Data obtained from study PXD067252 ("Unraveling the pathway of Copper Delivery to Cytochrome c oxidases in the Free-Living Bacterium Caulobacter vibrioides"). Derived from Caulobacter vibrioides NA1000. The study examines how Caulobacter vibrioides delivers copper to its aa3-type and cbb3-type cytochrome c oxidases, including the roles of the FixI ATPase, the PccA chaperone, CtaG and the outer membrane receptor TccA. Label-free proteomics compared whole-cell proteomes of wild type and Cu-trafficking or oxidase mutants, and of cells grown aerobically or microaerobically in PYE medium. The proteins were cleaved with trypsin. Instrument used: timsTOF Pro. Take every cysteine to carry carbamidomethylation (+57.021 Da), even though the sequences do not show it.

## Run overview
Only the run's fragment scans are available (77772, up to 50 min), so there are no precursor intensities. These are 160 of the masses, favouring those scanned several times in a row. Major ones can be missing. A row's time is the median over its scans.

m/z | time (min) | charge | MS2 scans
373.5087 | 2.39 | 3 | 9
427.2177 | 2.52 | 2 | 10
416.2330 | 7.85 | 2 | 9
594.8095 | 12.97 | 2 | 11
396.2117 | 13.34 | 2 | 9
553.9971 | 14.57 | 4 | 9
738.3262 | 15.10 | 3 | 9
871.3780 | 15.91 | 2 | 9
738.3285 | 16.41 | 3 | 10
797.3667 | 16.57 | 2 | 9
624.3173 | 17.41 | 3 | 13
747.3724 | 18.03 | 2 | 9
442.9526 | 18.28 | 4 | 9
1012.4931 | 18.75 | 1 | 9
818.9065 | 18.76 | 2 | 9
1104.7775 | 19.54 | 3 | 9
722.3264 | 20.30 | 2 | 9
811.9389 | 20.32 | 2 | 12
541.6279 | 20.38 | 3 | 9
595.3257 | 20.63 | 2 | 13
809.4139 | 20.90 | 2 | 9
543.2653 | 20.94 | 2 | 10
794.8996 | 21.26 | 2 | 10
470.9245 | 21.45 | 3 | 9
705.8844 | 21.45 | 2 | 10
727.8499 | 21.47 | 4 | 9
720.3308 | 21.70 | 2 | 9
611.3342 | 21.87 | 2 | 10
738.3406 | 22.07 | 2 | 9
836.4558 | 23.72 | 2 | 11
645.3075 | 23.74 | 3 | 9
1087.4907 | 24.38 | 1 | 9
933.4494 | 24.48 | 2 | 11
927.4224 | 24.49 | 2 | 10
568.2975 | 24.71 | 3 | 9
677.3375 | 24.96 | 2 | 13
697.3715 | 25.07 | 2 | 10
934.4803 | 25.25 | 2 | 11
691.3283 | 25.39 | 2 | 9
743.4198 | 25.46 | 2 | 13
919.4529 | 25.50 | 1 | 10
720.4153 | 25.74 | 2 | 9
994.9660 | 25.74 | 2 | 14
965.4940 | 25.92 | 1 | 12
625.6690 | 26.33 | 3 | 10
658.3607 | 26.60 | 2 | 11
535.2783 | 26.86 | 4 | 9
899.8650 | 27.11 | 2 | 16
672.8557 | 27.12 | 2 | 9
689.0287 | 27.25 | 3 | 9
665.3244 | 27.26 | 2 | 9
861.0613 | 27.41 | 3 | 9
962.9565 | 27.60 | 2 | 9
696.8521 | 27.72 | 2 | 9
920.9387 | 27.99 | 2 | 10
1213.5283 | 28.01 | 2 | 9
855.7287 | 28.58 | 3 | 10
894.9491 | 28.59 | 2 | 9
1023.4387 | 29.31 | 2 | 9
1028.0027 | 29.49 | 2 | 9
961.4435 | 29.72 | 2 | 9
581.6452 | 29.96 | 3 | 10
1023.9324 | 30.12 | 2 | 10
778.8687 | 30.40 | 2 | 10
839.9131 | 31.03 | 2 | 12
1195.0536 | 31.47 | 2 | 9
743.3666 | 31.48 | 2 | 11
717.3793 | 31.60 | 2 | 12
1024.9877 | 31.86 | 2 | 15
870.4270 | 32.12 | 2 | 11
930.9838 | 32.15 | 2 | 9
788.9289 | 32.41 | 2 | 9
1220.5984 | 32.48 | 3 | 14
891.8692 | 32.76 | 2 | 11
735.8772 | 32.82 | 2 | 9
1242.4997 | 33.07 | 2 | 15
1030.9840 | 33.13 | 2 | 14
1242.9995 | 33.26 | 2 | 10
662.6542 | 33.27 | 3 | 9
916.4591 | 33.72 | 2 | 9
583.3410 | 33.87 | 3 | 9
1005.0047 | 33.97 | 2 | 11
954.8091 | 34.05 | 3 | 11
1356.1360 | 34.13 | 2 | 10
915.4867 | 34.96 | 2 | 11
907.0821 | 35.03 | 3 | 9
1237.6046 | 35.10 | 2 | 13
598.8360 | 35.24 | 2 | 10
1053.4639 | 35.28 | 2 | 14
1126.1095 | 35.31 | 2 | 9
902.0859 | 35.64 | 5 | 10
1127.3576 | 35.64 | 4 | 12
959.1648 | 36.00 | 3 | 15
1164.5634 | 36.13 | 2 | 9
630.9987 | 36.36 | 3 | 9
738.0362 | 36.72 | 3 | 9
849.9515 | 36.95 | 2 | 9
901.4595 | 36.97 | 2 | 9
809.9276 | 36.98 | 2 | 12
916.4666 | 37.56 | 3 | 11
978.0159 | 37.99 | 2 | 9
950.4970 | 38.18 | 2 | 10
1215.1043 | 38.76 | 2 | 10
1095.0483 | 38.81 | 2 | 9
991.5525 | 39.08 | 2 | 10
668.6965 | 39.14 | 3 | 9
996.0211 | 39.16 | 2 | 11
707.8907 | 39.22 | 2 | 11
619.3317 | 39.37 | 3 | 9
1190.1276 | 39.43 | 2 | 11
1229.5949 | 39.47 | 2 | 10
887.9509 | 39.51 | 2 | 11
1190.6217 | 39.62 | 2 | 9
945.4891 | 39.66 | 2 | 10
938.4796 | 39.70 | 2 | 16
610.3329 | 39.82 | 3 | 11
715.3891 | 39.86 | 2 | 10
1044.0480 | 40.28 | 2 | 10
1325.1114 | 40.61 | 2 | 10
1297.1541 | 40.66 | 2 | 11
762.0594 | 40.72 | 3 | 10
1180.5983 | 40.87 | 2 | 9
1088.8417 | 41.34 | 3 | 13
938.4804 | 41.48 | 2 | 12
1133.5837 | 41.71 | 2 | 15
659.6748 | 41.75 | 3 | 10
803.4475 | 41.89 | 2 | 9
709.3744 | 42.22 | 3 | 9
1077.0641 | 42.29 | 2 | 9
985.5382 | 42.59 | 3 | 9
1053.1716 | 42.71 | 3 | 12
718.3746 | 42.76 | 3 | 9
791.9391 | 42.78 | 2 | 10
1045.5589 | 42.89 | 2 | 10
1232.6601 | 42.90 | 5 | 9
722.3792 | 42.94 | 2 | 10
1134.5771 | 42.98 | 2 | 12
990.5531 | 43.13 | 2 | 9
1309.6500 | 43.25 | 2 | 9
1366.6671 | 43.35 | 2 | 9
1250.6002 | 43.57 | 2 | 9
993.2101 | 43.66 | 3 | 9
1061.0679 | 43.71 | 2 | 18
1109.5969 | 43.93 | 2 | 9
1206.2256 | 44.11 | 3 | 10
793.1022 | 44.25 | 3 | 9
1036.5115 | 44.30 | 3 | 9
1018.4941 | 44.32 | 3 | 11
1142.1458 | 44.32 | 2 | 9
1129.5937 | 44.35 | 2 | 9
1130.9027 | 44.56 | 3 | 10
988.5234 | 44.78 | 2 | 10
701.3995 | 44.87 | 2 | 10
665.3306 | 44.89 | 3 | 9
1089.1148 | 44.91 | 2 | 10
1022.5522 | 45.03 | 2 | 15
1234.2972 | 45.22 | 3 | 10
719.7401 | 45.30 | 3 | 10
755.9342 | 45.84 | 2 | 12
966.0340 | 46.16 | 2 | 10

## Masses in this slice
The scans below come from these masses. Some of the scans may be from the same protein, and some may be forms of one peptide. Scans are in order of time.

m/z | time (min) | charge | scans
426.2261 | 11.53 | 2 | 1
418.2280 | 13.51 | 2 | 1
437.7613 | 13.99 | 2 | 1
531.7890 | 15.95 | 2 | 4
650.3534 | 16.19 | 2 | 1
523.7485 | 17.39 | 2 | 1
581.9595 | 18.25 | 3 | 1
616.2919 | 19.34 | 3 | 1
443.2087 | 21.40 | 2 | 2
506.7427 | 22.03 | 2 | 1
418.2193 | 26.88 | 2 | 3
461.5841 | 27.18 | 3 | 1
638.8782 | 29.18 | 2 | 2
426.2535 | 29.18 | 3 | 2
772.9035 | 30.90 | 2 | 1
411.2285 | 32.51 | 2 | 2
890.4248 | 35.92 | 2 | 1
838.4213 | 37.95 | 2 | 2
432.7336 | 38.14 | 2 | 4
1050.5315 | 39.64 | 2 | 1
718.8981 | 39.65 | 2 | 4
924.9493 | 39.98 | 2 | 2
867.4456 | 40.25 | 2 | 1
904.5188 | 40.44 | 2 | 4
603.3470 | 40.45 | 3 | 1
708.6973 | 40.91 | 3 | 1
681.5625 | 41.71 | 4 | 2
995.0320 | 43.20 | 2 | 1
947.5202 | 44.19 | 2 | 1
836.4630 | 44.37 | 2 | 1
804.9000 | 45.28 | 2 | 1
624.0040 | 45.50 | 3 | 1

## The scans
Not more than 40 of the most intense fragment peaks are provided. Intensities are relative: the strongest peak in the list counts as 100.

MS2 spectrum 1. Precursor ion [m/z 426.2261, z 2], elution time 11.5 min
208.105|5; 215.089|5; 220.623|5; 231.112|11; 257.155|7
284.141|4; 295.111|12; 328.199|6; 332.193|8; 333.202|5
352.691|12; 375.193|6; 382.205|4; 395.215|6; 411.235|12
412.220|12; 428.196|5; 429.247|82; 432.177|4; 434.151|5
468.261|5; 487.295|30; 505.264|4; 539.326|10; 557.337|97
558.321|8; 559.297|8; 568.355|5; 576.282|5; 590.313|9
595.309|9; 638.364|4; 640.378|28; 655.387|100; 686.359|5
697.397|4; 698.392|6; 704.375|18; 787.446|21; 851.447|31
Assignment: FM(ox)KPGQK (prob. 99%)
Source protein: Multidrug resistance efflux pump (CCNA_02174, A0A0H3CA08)
What each peak is: 231.112 [b2-CH4SO]; 295.111 [b2]; 332.193 [y3]; 352.691 [y6++]; 395.215 [a3]; 411.235 [y4-H2O]; 412.220 [y4-NH3]; 429.247 [y4]; 557.337 [y5]; 640.378 [y6-CH4SO]; 704.375 [y6]; 851.447 [precursor]

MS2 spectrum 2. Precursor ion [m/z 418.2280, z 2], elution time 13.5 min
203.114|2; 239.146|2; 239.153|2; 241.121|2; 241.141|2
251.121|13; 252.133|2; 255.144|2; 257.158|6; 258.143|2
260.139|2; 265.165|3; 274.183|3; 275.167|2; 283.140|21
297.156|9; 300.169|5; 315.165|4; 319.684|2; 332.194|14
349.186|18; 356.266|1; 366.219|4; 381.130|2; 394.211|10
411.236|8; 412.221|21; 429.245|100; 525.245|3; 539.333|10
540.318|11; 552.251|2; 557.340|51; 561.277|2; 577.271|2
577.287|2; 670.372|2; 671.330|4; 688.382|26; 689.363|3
Against scan 1, this peptide measures about 16.00 Da lighter. Shared peaks include that scan's y3, y4 and y5. Moved by the same mass: scan 1's y6 to 688.382.
Assignment: FMKPGQK (prob. 99%)
Source protein: Multidrug resistance efflux pump (CCNA_02174, A0A0H3CA08)
What each peak is: 251.121 [a2]; 257.158 [y2-H2O]; 258.143 [y2-NH3]; 275.167 [y2]; 283.140 [int(PGQ)]; 315.165 [y3-NH3]; 332.194 [y3]; 411.236 [y4-H2O]; 412.221 [y4-NH3]; 429.245 [y4]; 540.318 [y5-NH3]; 557.340 [y5]; 561.277 [b5]; 671.330 [b6-H2O]; 688.382 [y6]

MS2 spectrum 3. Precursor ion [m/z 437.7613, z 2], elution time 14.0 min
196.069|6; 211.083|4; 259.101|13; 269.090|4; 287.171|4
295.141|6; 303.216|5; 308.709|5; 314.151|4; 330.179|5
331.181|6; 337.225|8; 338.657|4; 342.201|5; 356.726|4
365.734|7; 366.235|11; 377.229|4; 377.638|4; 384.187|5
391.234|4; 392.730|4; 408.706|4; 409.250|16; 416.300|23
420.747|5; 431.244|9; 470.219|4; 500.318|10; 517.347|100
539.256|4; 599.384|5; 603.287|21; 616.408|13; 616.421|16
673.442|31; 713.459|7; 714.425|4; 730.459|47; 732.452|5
Assignment: GSGGVTLKR (prob. 99%)
Source protein: Alkylphosphonate utilization operon protein PhnA (CCNA_03100, A0A0H3CBE6)
What each peak is: 259.101 [b4]; 303.216 [y2]; 308.709 [y5++]; 337.225 [y6++]; 356.726 [y7-H2O++]; 365.734 [y7++]; 409.250 [y8++]; 416.300 [y3]; 500.318 [y4-NH3]; 517.347 [y4]; 599.384 [y5-NH3]; 616.408 [y5]; 673.442 [y6]; 730.459 [y7]

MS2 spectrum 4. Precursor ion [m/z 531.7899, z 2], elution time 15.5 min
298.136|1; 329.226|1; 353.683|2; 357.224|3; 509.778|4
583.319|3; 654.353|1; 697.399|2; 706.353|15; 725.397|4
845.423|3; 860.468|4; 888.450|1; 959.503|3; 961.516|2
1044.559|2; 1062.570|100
Assignment: TVRPEAAYR (prob. 99%)
Source protein: TetR-family transcriptional regulator (CCNA_00337, A0A0H3C524)
What each peak is: 329.226 [a3]; 353.683 [y6++]; 357.224 [b3]; 583.319 [b5]; 654.353 [b6]; 697.399 [a7]; 706.353 [y6]; 725.397 [b7]; 845.423 [y7-NH3]; 888.450 [b8]; 961.516 [y8]; 1062.570 [precursor]

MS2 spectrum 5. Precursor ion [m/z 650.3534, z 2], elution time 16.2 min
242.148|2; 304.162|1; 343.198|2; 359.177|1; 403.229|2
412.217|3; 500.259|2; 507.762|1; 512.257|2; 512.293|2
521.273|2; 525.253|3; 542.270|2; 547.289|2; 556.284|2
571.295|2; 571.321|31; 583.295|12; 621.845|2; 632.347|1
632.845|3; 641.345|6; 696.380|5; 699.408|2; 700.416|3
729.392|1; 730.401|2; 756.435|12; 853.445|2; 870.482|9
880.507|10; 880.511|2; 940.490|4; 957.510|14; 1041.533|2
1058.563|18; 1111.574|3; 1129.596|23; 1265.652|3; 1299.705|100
Assignment: GIATSNGKPAVER (prob. 99%)
Source protein: Phosphatase/phosphohexomutase family protein (CCNA_02181, A0A0H3C8E9)
What each peak is: 242.148 [b3]; 304.162 [y2]; 343.198 [b4]; 403.229 [y3]; 412.217 [b5-H2O]; 521.273 [y10-NH3++]; 571.321 [y5]; 621.845 [y12++]; 641.345 [precursor-H2O++]; 699.408 [y6]; 729.392 [b8]; 756.435 [y7]; 853.445 [y8-NH3]; 870.482 [y8]; 940.490 [y9-NH3]; 957.510 [y9]; 1041.533 [y10-NH3]; 1058.563 [y10]; 1111.574 [y11-H2O]; 1129.596 [y11]; 1299.705 [precursor]

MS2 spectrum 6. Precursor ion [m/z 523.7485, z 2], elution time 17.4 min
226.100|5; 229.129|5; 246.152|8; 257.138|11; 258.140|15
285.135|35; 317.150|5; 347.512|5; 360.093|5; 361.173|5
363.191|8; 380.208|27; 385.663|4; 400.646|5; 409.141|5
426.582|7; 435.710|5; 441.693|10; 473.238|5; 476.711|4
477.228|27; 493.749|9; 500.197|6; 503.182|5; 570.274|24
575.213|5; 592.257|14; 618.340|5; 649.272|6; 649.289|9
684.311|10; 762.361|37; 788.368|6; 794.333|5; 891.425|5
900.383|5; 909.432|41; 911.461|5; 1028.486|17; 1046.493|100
Assignment: HFLGDGGTDK (prob. 99%)
Source protein: Glucan 1,4-beta-glucosidase (CCNA_00839, A0A0H3C7X7)
What each peak is: 257.138 [a2]; 285.135 [b2]; 363.191 [y3]; 380.208 [b3-H2O]; 441.693 [b9-H2O++]; 477.228 [y5]; 570.274 [b5]; 592.257 [y6]; 649.272 [y7]; 684.311 [b7]; 762.361 [y8]; 891.425 [y9-H2O]; 900.383 [b9]; 909.432 [y9]; 1046.493 [precursor]

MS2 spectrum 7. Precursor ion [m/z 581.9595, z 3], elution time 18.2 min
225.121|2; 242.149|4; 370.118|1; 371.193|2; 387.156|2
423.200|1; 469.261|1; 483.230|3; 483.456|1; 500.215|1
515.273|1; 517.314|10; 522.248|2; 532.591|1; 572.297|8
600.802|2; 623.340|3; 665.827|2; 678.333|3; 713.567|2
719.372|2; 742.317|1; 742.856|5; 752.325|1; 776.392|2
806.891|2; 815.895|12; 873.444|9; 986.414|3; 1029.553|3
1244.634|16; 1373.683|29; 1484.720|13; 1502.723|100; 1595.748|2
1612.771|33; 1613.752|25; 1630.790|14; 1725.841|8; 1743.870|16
Assignment: IQEETNRPGSDGTALR (prob. 99%)
Source protein: DUF465 domain-containing protein (CCNA_03400, A0A0H3CD62)
What each peak is: 225.121 [b2-NH3]; 242.149 [b2]; 371.193 [b3]; 515.273 [y10++]; 517.314 [y5]; 572.297 [y11++]; 678.333 [y13-H2O++]; 719.372 [y7]; 742.856 [y14-H2O++]; 776.392 [y8]; 806.891 [y15-H2O++]; 815.895 [y15++]; 873.444 [y9]; 1029.553 [y10]; 1244.634 [y12]; 1373.683 [y13]; 1484.720 [y14-H2O]; 1502.723 [y14]; 1612.771 [y15-H2O]; 1613.752 [y15-NH3]; 1630.790 [y15]; 1743.870 [precursor]

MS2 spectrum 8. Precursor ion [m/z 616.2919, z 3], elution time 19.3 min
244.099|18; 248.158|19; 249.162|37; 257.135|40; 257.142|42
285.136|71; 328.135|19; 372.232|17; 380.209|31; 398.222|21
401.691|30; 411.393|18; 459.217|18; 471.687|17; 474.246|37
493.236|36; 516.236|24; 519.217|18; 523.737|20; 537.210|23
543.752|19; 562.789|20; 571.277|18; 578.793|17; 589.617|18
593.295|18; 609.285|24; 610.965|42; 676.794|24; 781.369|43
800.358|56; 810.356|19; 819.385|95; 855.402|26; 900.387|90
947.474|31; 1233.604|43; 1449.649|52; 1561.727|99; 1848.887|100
Compared with scan 6, the neutral mass is about 800.37 Da heavier. Recurring here: scan 6's b2 and b9. Moved by the same mass: scan 6's y7 to 1449.649 (y15 here).
Assignment: HFLGDGGTDKGVDQGDTK (prob. 90%)
Source protein: Glucan 1,4-beta-glucosidase (CCNA_00839, A0A0H3C7X7)
What each peak is: 248.158 [y2]; 257.142 [a2]; 285.136 [b2]; 380.209 [b3-H2O]; 398.222 [b3]; 474.246 [y9++]; 609.285 [b6-H2O]; 800.358 [b16++]; 819.385 [y8]; 855.402 [y17++]; 900.387 [b9]; 947.474 [y9]; 1449.649 [y15]

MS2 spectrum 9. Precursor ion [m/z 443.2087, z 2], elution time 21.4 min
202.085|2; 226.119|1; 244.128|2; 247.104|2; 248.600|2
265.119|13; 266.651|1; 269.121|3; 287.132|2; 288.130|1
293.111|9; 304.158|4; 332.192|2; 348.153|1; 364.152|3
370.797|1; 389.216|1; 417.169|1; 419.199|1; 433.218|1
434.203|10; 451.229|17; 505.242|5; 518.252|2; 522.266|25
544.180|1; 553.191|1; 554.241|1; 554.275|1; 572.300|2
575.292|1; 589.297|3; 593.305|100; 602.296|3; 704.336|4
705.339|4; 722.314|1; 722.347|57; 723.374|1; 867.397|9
Assignment: YEAAFER (prob. 99%)
Source protein: Chaperone protein dnaK (CCNA_01543, A0A0H3C6X4)
What each peak is: 265.119 [a2]; 287.132 [y2-NH3]; 293.111 [b2]; 304.158 [y2]; 348.153 [int(AFE)]; 364.152 [b3]; 433.218 [y3-H2O]; 434.203 [precursor-H2O++]; 451.229 [y3]; 505.242 [y4-NH3]; 522.266 [y4]; 575.292 [y5-H2O]; 593.305 [y5]; 704.336 [y6-H2O]; 722.347 [y6]

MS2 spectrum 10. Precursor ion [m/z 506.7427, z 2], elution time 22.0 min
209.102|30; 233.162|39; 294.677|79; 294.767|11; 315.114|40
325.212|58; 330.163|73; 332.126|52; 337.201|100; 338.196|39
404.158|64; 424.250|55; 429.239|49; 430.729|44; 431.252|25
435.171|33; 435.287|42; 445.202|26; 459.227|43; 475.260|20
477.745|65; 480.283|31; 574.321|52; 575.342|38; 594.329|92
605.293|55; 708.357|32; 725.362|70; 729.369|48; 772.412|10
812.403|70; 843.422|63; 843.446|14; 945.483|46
Assignment: EASMNAYVK (prob. 90%)
Source protein: TetR-family transcriptional regulator (CCNA_00337, A0A0H3C524)
What each peak is: 480.283 [y4]; 594.329 [y5]; 725.362 [y6]; 812.403 [y7]

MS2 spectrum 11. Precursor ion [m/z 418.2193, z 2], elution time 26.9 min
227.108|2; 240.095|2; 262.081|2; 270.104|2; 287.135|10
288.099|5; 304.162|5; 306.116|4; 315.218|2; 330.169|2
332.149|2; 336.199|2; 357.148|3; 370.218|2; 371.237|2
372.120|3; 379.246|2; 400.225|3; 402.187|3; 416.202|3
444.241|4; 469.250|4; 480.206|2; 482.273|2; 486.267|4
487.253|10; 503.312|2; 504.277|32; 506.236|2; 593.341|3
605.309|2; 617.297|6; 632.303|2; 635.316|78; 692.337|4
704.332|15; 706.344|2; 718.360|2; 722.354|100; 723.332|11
Assignment: ISMSLER (prob. 85%)
Source protein: Phosphate-specific transport system accessory protein PhoU homolog (phoU, B8GYG5)
What each peak is: 287.135 [y2-NH3]; 304.162 [y2]; 330.169 [int(SLE)]; 400.225 [y3-NH3]; 486.267 [y4-H2O]; 487.253 [y4-NH3]; 504.277 [y4]; 617.297 [y5-H2O]; 635.316 [y5]; 704.332 [y6-H2O]; 722.354 [y6]

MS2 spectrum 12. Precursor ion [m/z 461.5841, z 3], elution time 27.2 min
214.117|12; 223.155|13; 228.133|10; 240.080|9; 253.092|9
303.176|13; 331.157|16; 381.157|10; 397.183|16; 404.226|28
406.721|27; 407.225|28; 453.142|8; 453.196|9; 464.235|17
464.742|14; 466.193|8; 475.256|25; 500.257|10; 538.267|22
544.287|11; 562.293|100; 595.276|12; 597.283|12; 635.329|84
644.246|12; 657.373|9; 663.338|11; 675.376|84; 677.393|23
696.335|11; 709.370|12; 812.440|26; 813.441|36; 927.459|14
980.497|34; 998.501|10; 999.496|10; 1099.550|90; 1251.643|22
Assignment: LGITADHLSATAGR (prob. 99%)
Source protein: UPF0301 protein CCNA_03506 (CCNA_03506, B8H5C6)
What each peak is: 253.092 [int(DH)]; 303.176 [y3]; 404.226 [y4]; 406.721 [y8++]; 407.225 [y8++ iso1]; 464.235 [y9++]; 475.256 [y5]; 544.287 [y6-H2O]; 562.293 [y6]; 635.329 [y13++]; 657.373 [y7-H2O]; 675.376 [y7]; 812.440 [y8]; 927.459 [y9]; 980.497 [y10-H2O]; 998.501 [y10]; 999.496 [y10 iso1]; 1099.550 [y11]; 1251.643 [y13-H2O]

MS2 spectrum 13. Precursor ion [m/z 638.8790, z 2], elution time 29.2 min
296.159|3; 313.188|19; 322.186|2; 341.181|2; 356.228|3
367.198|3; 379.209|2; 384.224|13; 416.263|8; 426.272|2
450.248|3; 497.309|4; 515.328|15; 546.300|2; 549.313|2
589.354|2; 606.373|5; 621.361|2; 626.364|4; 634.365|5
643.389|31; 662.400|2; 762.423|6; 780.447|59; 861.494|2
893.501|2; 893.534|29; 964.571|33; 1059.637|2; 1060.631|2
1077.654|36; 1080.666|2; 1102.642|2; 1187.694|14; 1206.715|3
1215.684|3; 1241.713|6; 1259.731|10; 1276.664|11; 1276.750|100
Assignment: AQLALHQVQLR (prob. 99%)
Source protein: Multidrug resistance efflux pump (CCNA_02174, A0A0H3CA08)
What each peak is: 296.159 [b3-NH3]; 313.188 [b3]; 322.186 [int(ALH)]; 356.228 [a4]; 367.198 [b4-NH3]; 379.209 [int(LHQ)]; 384.224 [b4]; 416.263 [y3]; 426.272 [int(QLAL)]; 450.248 [int(ALHQ)]; 497.309 [b5]; 515.328 [y4]; 606.373 [a6]; 626.364 [y5-NH3]; 634.365 [b6]; 643.389 [y5]; 762.423 [b7]; 780.447 [y6]; 861.494 [b8]; 893.534 [y7]; 964.571 [y8]; 1060.631 [y9-NH3]; 1077.654 [y9]; 1102.642 [b10]; 1276.750 [precursor]

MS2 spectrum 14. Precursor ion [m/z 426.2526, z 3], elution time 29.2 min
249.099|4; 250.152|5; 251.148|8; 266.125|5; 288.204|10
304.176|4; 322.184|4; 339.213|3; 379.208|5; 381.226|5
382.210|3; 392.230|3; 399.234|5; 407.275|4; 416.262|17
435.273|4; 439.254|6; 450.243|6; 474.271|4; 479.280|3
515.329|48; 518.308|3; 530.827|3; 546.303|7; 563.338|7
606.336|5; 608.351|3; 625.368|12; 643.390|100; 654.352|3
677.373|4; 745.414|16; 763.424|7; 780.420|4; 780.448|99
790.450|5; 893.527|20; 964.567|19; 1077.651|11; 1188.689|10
Same neutral mass as scan 13, in a different charge state and at about the same time. Recurring here: that scan's y3, y4, y5, y6, y7, y8 and y9.
Assignment: AQLALHQVQLR (prob. 99%)
Source protein: Multidrug resistance efflux pump (CCNA_02174, A0A0H3CA08)
What each peak is: 251.148 [int(LH)]; 266.125 [int(HQ)]; 288.204 [y2]; 322.184 [int(ALH)]; 379.208 [int(LHQ)]; 382.210 [y6-NH3++]; 399.234 [y3-NH3]; 416.262 [y3]; 435.273 [int(LALH)]; 450.243 [int(ALHQ)]; 474.271 [y8-NH3++]; 515.329 [y4]; 643.390 [y5]; 763.424 [y6-NH3]; 780.448 [y6]; 893.527 [y7]; 964.567 [y8]; 1077.651 [y9]; 1188.689 [y10-NH3]

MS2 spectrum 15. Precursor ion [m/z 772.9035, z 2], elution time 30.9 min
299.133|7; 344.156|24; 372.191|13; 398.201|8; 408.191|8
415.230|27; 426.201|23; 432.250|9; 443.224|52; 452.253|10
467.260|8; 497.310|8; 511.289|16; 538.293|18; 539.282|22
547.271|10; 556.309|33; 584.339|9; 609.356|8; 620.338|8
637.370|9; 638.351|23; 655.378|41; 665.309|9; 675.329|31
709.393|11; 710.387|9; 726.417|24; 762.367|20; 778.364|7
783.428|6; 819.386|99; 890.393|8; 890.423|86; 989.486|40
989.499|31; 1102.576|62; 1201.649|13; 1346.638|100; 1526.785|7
Assignment: ASANVLVAGSGADDIGK (prob. 99%)
Source protein: Glucan 1,4-beta-glucosidase (CCNA_00839, A0A0H3C7X7)
What each peak is: 344.156 [b4]; 415.230 [a5]; 426.201 [b5-NH3]; 432.250 [y4]; 443.224 [b5]; 538.293 [b6-H2O]; 539.282 [b6-NH3]; 547.271 [y5]; 556.309 [b6]; 637.370 [b7-H2O]; 638.351 [b7-NH3]; 655.378 [b7]; 675.329 [y7]; 709.393 [b8-NH3]; 726.417 [b8]; 762.367 [y8]; 783.428 [b9]; 819.386 [y9]; 890.423 [y10]; 989.486 [y11]; 1102.576 [y12]; 1201.649 [y13]

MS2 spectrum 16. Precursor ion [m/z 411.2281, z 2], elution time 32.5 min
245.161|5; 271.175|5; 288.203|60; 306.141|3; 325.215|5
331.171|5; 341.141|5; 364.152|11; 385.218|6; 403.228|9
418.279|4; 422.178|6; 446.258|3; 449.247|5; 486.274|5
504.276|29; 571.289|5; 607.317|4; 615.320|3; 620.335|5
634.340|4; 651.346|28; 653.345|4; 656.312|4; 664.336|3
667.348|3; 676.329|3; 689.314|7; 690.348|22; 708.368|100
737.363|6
Assignment: LGFTDIR (prob. 99%)
Source protein: Chaperone protein dnaK (CCNA_01543, A0A0H3C6X4)
What each peak is: 271.175 [y2-NH3]; 288.203 [y2]; 364.152 [int(FTD)]; 385.218 [y3-H2O]; 403.228 [y3]; 504.276 [y4]; 651.346 [y5]; 708.368 [y6]

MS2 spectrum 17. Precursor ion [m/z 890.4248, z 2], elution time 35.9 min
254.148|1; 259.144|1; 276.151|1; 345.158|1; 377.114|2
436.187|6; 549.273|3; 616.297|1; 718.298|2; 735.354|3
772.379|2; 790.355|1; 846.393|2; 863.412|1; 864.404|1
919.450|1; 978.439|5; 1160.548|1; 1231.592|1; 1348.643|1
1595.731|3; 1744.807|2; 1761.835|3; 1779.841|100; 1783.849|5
Assignment: ALCSEKLDQWLCEK (prob. 99%)
Source protein: Alpha-lactalbumin (LALBA, P00711, Bos taurus), a common contaminant
What each peak is: 276.151 [y2]; 345.158 [b3]; 436.187 [y3]; 549.273 [y4]; 616.297 [b10++]; 735.354 [y5]; 846.393 [y6-NH3]; 863.412 [y6]; 978.439 [y7]; 1231.592 [b10]; 1348.643 [y10]; 1595.731 [y12]; 1779.841 [precursor]

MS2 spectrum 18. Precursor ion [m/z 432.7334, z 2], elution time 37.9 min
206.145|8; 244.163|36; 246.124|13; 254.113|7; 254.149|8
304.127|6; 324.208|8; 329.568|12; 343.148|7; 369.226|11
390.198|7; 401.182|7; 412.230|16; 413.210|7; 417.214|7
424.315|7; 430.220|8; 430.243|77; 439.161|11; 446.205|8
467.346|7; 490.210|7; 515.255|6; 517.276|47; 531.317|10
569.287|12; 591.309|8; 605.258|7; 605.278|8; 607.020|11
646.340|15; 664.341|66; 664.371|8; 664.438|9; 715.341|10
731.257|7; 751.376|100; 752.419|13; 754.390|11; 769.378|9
Assignment: LSFSWPK (prob. 99%)
Source protein: Glucan 1,4-beta-glucosidase (CCNA_00839, A0A0H3C7X7)
What each peak is: 244.163 [y2]; 412.230 [y3-H2O]; 413.210 [y3-NH3]; 417.214 [b4-H2O]; 430.243 [y3]; 517.276 [y4]; 646.340 [y5-H2O]; 664.341 [y5]; 751.376 [y6]

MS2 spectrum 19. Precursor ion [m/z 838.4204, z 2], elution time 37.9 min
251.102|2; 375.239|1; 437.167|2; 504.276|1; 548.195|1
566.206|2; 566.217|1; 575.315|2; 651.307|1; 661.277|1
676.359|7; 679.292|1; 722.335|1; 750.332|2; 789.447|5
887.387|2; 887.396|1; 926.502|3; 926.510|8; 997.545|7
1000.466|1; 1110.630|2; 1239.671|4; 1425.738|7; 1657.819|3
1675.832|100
Assignment: SYGEELAHLTAEVTR (prob. 99%)
Source protein: Phosphate-specific transport system accessory protein PhoU homolog (phoU, B8GYG5)
What each peak is: 251.102 [b2]; 375.239 [y3]; 437.167 [b4]; 504.276 [y4]; 548.195 [b5-H2O]; 566.206 [b5]; 575.315 [y5]; 651.307 [b12++]; 661.277 [b6-H2O]; 676.359 [y6]; 679.292 [b6]; 722.335 [a7]; 750.332 [b7]; 789.447 [y7]; 887.387 [b8]; 926.502 [y8]; 997.545 [y9]; 1000.466 [b9]; 1110.630 [y10]; 1239.671 [y11]; 1425.738 [y13]; 1675.832 [precursor]

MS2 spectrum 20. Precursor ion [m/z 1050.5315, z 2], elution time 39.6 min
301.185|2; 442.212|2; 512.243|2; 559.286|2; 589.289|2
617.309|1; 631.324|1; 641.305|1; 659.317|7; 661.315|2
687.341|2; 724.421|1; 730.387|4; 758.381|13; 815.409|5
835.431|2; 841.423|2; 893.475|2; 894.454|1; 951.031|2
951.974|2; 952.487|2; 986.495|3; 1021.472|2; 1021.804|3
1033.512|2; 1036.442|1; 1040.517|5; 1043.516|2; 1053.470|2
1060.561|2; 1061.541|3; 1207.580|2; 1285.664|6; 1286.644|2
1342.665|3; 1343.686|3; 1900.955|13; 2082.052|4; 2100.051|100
Assignment: AGAPGSAFVGPQPQADDLVFR (prob. 90%)
Source protein: Pyrazinamidase/nicotinamidase (CCNA_01228, A0A0H3C612)
What each peak is: 512.243 [b7]; 559.286 [int(PGSAFV)]; 631.324 [a8]; 641.305 [b8-H2O]; 659.317 [b8]; 730.387 [a9]; 758.381 [b9]; 815.409 [b10]; 835.431 [y7]; 894.454 [b11-H2O]; 986.495 [y19++]; 1040.517 [b12]; 1043.516 [y9-NH3]; 1060.561 [y9]; 1285.664 [y11]; 1342.665 [y12]; 1900.955 [y18]; 2100.051 [precursor]

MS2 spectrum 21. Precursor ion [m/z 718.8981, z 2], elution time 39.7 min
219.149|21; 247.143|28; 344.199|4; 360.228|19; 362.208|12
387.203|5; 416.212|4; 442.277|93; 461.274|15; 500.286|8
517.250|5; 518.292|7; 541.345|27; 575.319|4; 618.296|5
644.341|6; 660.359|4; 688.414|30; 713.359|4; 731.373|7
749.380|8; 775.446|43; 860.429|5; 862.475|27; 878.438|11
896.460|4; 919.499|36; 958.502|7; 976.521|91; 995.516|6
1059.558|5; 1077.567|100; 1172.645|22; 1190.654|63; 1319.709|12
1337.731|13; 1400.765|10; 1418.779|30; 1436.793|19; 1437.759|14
Assignment: VFLTGGSSFVPAVR (prob. 99%)
Source protein: Chaperone protein dnaK (CCNA_01543, A0A0H3C6X4)
What each peak is: 219.149 [a2]; 247.143 [b2]; 344.199 [int(FVP)]; 360.228 [b3]; 362.208 [int(FLT)]; 442.277 [y4]; 461.274 [b4]; 500.286 [b5-H2O]; 518.292 [b5]; 541.345 [y5]; 575.319 [b6]; 644.341 [b7-H2O]; 660.359 [y13-H2O++]; 688.414 [y6]; 731.373 [b8-H2O]; 749.380 [b8]; 775.446 [y7]; 862.475 [y8]; 878.438 [b9-H2O]; 896.460 [b9]; 919.499 [y9]; 958.502 [y10-H2O]; 976.521 [y10]; 995.516 [b10]; 1059.558 [y11-H2O]; 1077.567 [y11]; 1172.645 [y12-H2O]; 1190.654 [y12]; 1319.709 [y13-H2O]; 1337.731 [y13]; 1436.793 [precursor]

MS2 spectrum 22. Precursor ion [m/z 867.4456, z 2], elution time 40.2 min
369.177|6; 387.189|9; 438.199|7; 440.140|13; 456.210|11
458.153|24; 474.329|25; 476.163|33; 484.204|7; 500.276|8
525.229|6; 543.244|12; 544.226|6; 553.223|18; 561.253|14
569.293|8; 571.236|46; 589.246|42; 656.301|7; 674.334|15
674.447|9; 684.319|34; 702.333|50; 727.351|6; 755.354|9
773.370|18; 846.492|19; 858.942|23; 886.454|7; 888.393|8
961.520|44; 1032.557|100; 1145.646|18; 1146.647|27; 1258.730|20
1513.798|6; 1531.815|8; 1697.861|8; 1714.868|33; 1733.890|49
Assignment: DSN(deam)GTLLADGDTVTLIK (prob. 95%)
Source protein: Alkylphosphonate utilization operon protein PhnA (CCNA_03100, A0A0H3CBE6)
What each peak is: 387.189 [int(N(deam)GTL)]; 458.153 [b5-H2O]; 474.329 [y4]; 476.163 [b5]; 561.253 [a6]; 571.236 [b6-H2O]; 589.246 [b6]; 674.334 [a7]; 674.447 [y6]; 684.319 [b7-H2O]; 702.333 [b7]; 755.354 [b8-H2O]; 773.370 [b8]; 846.492 [y8]; 858.942 [precursor-NH3++]; 888.393 [b9]; 961.520 [y9]; 1032.557 [y10]; 1145.646 [y11]; 1258.730 [y12]; 1513.798 [y15-H2O]; 1531.815 [y15]; 1733.890 [precursor]

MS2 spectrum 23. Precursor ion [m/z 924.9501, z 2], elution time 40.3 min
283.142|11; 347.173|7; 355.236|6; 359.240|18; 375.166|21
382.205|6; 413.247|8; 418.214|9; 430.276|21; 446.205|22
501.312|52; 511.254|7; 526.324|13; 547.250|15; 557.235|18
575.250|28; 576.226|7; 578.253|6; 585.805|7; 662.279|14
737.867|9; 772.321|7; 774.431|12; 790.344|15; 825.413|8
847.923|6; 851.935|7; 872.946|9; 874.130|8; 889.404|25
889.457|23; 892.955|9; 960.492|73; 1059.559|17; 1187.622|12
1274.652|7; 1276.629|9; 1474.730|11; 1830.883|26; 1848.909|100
Assignment: M(ox)GGIAESQVADCIAAIAR (prob. 99%)
Source protein: Phosphate-specific transport system accessory protein PhoU homolog (phoU, B8GYG5)
What each peak is: 347.173 [a4]; 359.240 [y3]; 375.166 [b4]; 382.205 [b5-CH4SO]; 413.247 [y4-NH3]; 418.214 [a5]; 430.276 [y4]; 446.205 [b5]; 501.312 [y5]; 511.254 [b6-CH4SO]; 547.250 [a6]; 557.235 [b6-H2O]; 575.250 [b6]; 585.805 [y11-NH3++]; 662.279 [b7]; 737.867 [y14++]; 772.321 [b8-H2O]; 774.431 [y7]; 790.344 [b8]; 825.413 [b9-CH4SO]; 889.404 [b9]; 889.457 [y8]; 892.955 [precursor-CH4SO++]; 960.492 [y9]; 1059.559 [y10]; 1187.622 [y11]; 1274.652 [y12]; 1474.730 [y14]

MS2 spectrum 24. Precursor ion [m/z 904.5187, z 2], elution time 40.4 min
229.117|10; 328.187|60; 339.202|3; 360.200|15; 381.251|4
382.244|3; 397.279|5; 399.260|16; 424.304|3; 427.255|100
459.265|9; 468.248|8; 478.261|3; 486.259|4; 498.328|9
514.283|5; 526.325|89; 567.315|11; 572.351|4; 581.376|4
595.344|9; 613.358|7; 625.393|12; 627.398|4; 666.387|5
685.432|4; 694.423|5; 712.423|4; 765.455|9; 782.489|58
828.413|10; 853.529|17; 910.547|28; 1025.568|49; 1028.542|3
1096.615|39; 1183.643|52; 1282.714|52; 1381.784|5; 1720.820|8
Assignment: VVEVVVSADGAPLLVGQR (prob. 99%)
Source protein: Multidrug resistance efflux pump (CCNA_02174, A0A0H3CA08)
What each peak is: 229.117 [int(VE)]; 328.187 [b3]; 339.202 [int(GAPL)]; 360.200 [y3]; 399.260 [a4]; 427.255 [b4]; 459.265 [y4]; 498.328 [a5]; 526.325 [b5]; 572.351 [y5]; 625.393 [b6]; 685.432 [y6]; 694.423 [b7-H2O]; 712.423 [b7]; 765.455 [b8-H2O]; 782.489 [y7]; 853.529 [y8]; 910.547 [y9]; 1025.568 [y10]; 1096.615 [y11]; 1183.643 [y12]; 1282.714 [y13]; 1381.784 [y14]

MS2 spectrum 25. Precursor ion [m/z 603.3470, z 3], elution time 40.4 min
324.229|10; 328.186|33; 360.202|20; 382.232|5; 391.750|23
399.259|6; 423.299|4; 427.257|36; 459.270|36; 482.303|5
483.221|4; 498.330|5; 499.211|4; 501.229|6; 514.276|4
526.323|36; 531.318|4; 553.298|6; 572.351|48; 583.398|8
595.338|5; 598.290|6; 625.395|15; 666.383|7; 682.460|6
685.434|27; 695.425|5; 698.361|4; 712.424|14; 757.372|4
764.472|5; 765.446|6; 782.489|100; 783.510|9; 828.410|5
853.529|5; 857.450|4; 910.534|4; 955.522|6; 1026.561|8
Same neutral mass as scan 24, at another charge and at about the same time. Recurring here: scan 24's b7, y3, y4, y5, y6, y7, y8 and y9.
Assignment: VVEVVVSADGAPLLVGQR (prob. 99%)
Source protein: Multidrug resistance efflux pump (CCNA_02174, A0A0H3CA08)
What each peak is: 324.229 [int(PLL)]; 328.186 [b3]; 360.202 [y3]; 391.750 [y7++]; 399.259 [a4]; 423.299 [int(PLLV)]; 427.257 [b4]; 459.270 [y4]; 498.330 [a5]; 526.323 [b5]; 572.351 [y5]; 625.395 [b6]; 685.434 [y6]; 712.424 [b7]; 765.446 [b8-H2O]; 782.489 [y7]; 853.529 [y8]; 910.534 [y9]; 955.522 [b10]; 1026.561 [b11]

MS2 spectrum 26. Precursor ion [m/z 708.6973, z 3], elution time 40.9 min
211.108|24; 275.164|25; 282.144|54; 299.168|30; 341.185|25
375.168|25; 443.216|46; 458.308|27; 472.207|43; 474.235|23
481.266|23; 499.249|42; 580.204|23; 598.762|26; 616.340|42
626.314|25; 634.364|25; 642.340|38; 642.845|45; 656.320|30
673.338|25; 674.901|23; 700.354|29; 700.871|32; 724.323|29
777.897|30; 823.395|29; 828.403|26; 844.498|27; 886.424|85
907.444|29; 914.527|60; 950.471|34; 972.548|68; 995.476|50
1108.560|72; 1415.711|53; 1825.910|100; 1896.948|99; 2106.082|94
Assignment: QVAAEAGVDTALIHYYFGAK (prob. 90%)
Source protein: TetR-family transcriptional regulator (CCNA_00337, A0A0H3C524)
What each peak is: 211.108 [b2-NH3]; 282.144 [b3-NH3]; 299.168 [b3]; 443.216 [y7++]; 499.249 [b5]; 642.340 [y11++]; 642.845 [y11++ iso1]; 777.897 [y14++]; 823.395 [b9-H2O]; 995.476 [b11-H2O]; 1108.560 [b12-H2O]; 1825.910 [y17]; 1896.948 [y18]

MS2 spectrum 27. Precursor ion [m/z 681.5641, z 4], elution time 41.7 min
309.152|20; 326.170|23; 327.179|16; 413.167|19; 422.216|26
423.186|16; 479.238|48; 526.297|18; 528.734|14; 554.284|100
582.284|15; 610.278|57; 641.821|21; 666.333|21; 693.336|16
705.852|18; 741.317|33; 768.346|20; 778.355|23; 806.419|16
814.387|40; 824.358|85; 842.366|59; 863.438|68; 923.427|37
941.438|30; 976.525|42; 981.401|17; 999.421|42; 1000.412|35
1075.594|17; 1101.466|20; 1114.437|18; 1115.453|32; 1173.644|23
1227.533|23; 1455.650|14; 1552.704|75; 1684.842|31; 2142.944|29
Assignment: AAHAAGMMTVMVPDILDPNEEMHDK (prob. 90%)
Source protein: Phosphatase/phosphohexomutase family protein (CCNA_02181, A0A0H3C8E9)
What each peak is: 326.170 [int(PDI)]; 422.216 [b5]; 479.238 [b6]; 554.284 [int(PDILD)]; 582.284 [a7]; 610.278 [b7]; 741.317 [b8]; 768.346 [y13-NH3++]; 824.358 [b9-H2O]; 842.366 [b9]; 923.427 [b10-H2O]; 941.438 [b10]; 999.421 [y8]; 1227.533 [y10]; 1455.650 [y12]; 1552.704 [y13]

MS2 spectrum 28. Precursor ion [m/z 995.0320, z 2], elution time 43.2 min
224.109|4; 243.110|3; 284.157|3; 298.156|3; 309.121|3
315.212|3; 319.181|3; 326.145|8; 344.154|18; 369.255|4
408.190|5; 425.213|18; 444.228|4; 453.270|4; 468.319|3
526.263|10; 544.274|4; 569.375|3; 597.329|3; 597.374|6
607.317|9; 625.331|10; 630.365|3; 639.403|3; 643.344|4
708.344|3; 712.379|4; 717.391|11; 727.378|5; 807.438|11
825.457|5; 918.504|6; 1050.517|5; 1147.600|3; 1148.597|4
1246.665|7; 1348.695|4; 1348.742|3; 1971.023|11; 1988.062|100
Assignment: IAALIEVLDGNHGYALYR as its M+1 isotope (prob. 50%) or LMRTQADRVTGPPFLMR (prob. 15%)
Source protein: Chaperone protein dnaK (CCNA_01543, A0A0H3C6X4), if the peptide is right
What each peak is, assuming the first: 369.255 [b4]; 643.344 [b13-H2O++]; 1050.517 [y9]; 1246.665 [b12]; 1988.062 [precursor]

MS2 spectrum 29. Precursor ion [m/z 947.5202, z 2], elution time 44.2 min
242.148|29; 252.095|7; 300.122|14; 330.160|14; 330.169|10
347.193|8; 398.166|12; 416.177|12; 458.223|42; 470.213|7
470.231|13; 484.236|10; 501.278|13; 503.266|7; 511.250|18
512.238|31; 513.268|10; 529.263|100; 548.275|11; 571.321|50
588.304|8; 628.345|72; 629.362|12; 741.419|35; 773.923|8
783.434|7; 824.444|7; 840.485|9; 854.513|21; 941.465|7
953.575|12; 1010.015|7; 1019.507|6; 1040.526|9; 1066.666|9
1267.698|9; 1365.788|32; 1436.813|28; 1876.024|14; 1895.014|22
Assignment: SEIQAPSDLVLLGGPLER (prob. 99%)
Source protein: UPF0301 protein CCNA_03506 (CCNA_03506, B8H5C6)
What each peak is: 242.148 [int(IQ)]; 300.122 [int(PSD)]; 330.169 [b3]; 458.223 [b4]; 511.250 [b5-H2O]; 512.238 [b5-NH3]; 529.263 [b5]; 571.321 [y5]; 628.345 [y6]; 741.419 [y7]; 773.923 [y15-H2O++]; 854.513 [y8]; 941.465 [b9]; 953.575 [y9]; 1040.526 [b10]; 1066.666 [y10]; 1365.788 [y13]; 1436.813 [y14]

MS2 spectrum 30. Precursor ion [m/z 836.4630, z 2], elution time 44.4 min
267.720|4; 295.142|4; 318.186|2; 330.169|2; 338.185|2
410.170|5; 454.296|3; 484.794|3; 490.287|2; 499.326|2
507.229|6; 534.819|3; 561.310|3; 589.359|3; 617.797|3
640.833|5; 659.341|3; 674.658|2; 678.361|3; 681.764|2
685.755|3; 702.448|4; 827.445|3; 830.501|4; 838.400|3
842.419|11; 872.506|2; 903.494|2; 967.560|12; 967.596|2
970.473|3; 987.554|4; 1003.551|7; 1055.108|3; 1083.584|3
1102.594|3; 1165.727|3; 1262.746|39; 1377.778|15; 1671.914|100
Assignment: FFDPVVHQLVETLK (prob. 99%)
Source protein: TetR-family transcriptional regulator (CCNA_00337, A0A0H3C524)
What each peak is: 295.142 [b2]; 330.169 [int(VET)]; 410.170 [b3]; 490.287 [y4]; 507.229 [b4]; 589.359 [y5]; 702.448 [y6]; 827.445 [precursor-H2O++]; 830.501 [y7]; 842.419 [b7]; 967.560 [y8]; 970.473 [b8]; 1083.584 [b9]; 1262.746 [y11]; 1377.778 [y12]; 1671.914 [precursor]

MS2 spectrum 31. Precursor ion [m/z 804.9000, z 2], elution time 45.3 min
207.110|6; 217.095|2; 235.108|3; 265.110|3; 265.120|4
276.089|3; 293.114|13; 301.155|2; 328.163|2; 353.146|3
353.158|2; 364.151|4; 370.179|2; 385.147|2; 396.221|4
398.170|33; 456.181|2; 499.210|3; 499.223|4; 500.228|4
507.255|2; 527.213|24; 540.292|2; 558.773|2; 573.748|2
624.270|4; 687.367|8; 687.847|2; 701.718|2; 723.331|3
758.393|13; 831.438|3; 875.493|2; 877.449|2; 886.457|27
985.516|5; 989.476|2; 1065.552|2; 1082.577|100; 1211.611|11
Assignment: YAYEPVGAAFFFAR (prob. 99%)
Source protein: Chaperone protein dnaK (CCNA_01543, A0A0H3C6X4)
What each peak is: 207.110 [a2]; 217.095 [b2-H2O]; 235.108 [b2]; 265.120 [int(YE-CO)]; 293.114 [int(YE)]; 364.151 [int(AYE)]; 370.179 [a3]; 396.221 [int(PVGAA)]; 398.170 [b3]; 527.213 [b4]; 540.292 [y4]; 624.270 [b5]; 687.367 [y5]; 687.847 [y12++]; 723.331 [b6]; 758.393 [y6]; 886.457 [y8]; 985.516 [y9]; 1065.552 [y10-NH3]; 1082.577 [y10]; 1211.611 [y11]

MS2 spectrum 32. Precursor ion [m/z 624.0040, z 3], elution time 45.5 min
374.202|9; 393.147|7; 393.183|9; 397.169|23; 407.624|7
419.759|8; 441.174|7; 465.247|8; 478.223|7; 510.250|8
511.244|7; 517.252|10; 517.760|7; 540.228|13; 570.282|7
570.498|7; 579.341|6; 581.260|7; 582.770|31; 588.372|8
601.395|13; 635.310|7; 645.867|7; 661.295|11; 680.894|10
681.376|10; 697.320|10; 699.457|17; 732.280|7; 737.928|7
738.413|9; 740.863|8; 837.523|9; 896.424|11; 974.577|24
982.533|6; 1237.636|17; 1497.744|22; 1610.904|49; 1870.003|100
Assignment: CVHIADSLHHVLDLLK (prob. 90%)
Source protein: Phosphatase/phosphohexomutase family protein (CCNA_02181, A0A0H3C8E9)
What each peak is: 397.169 [b3]; 465.247 [int(HVLD)]; 510.250 [b4]; 517.252 [b9++]; 579.341 [y10-NH3++]; 601.395 [y5]; 635.310 [b11++]; 680.894 [y12++]; 837.523 [y7]; 896.424 [b8]; 974.577 [y8]; 1497.744 [b13]; 1610.904 [y14]; 1870.003 [precursor]

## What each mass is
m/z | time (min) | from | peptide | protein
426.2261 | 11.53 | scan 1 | FM(ox)KPGQK | Multidrug resistance efflux pump (A0A0H3CA08)
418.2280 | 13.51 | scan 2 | FMKPGQK | Multidrug resistance efflux pump (A0A0H3CA08)
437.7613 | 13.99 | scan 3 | GSGGVTLKR | Alkylphosphonate utilization operon protein PhnA (A0A0H3CBE6)
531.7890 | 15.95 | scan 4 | TVRPEAAYR | TetR-family transcriptional regulator (A0A0H3C524)
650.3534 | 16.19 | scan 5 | GIATSNGKPAVER | Phosphatase/phosphohexomutase family protein (A0A0H3C8E9)
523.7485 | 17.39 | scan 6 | HFLGDGGTDK | Glucan 1,4-beta-glucosidase (A0A0H3C7X7)
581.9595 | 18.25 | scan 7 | IQEETNRPGSDGTALR | DUF465 domain-containing protein (A0A0H3CD62)
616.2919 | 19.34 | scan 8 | HFLGDGGTDKGVDQGDTK | Glucan 1,4-beta-glucosidase (A0A0H3C7X7)
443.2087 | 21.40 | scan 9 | YEAAFER | Chaperone protein dnaK (A0A0H3C6X4)
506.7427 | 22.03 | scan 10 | EASMNAYVK | TetR-family transcriptional regulator (A0A0H3C524)
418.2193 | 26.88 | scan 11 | ISMSLER | phoU
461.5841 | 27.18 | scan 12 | LGITADHLSATAGR | CCNA_03506
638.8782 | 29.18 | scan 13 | AQLALHQVQLR | Multidrug resistance efflux pump (A0A0H3CA08)
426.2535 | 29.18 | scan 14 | AQLALHQVQLR | Multidrug resistance efflux pump (A0A0H3CA08)
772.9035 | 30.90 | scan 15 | ASANVLVAGSGADDIGK | Glucan 1,4-beta-glucosidase (A0A0H3C7X7)
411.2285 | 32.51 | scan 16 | LGFTDIR | Chaperone protein dnaK (A0A0H3C6X4)
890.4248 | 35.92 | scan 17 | ALCSEKLDQWLCEK | LALBA of Bos taurus, a contaminant
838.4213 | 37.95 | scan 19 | SYGEELAHLTAEVTR | phoU
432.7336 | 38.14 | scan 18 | LSFSWPK | Glucan 1,4-beta-glucosidase (A0A0H3C7X7)
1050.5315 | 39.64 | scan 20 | AGAPGSAFVGPQPQADDLVFR | Pyrazinamidase/nicotinamidase (A0A0H3C612)
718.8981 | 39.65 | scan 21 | VFLTGGSSFVPAVR | Chaperone protein dnaK (A0A0H3C6X4)
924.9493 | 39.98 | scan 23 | M(ox)GGIAESQVADCIAAIAR | phoU
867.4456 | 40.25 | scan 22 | DSN(deam)GTLLADGDTVTLIK | Alkylphosphonate utilization operon protein PhnA (A0A0H3CBE6)
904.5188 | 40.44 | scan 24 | VVEVVVSADGAPLLVGQR | Multidrug resistance efflux pump (A0A0H3CA08)
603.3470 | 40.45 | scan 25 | VVEVVVSADGAPLLVGQR | Multidrug resistance efflux pump (A0A0H3CA08)
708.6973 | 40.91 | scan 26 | QVAAEAGVDTALIHYYFGAK | TetR-family transcriptional regulator (A0A0H3C524)
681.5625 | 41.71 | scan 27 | AAHAAGMMTVMVPDILDPNEEMHDK | Phosphatase/phosphohexomutase family protein (A0A0H3C8E9)
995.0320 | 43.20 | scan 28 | IAALIEVLDGNHGYALYR as its M+1 isotope (uncertain) | Chaperone protein dnaK (A0A0H3C6X4), if the peptide is right
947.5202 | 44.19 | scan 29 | SEIQAPSDLVLLGGPLER | CCNA_03506
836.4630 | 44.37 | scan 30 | FFDPVVHQLVETLK | TetR-family transcriptional regulator (A0A0H3C524)
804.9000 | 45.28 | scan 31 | YAYEPVGAAFFFAR | Chaperone protein dnaK (A0A0H3C6X4)
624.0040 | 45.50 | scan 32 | CVHIADSLHHVLDLLK | Phosphatase/phosphohexomutase family protein (A0A0H3C8E9)

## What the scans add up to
- Scans 1, 2, 13, 14, 24 and 25: 3 peptides of Multidrug resistance efflux pump (CCNA_02174, A0A0H3CA08). These scans cover residues 116-126, 286-303 and 308-314 of its 334 residues.
- Scans 3 and 22: 2 peptides of Alkylphosphonate utilization operon protein PhnA (CCNA_03100, A0A0H3CBE6). These scans cover residues 7-23 and 29-37 of its 73 residues.
- Scans 4, 10, 26 and 30: 4 peptides of TetR-family transcriptional regulator (CCNA_00337, A0A0H3C524). These scans cover residues 48-67, 87-95 and 149-171 of its 236 residues.
- Scans 5, 27 and 32: 3 peptides of Phosphatase/phosphohexomutase family protein (CCNA_02181, A0A0H3C8E9). These scans cover residues 110-122 and 178-218 of its 221 residues.
- Scans 6, 8, 15 and 18: 4 peptides of Glucan 1,4-beta-glucosidase (CCNA_00839, A0A0H3C7X7). These scans cover residues 251-268, 442-458 and 611-617 of its 826 residues.
- Scans 9, 16, 21 and 31: 4 peptides of Chaperone protein dnaK (CCNA_01543, A0A0H3C6X4). These scans cover residues 163-190 and 391-404 of its 446 residues. Scan 28 may belong here too.
- Scans 11, 19 and 23: 3 peptides of Phosphate-specific transport system accessory protein PhoU homolog (phoU, B8GYG5). These scans cover residues 8-40 and 90-96 of its 230 residues.
- Scans 12 and 29: 2 peptides of UPF0301 protein CCNA_03506 (CCNA_03506, B8H5C6). These scans cover residues 69-86 and 181-194 of its 195 residues.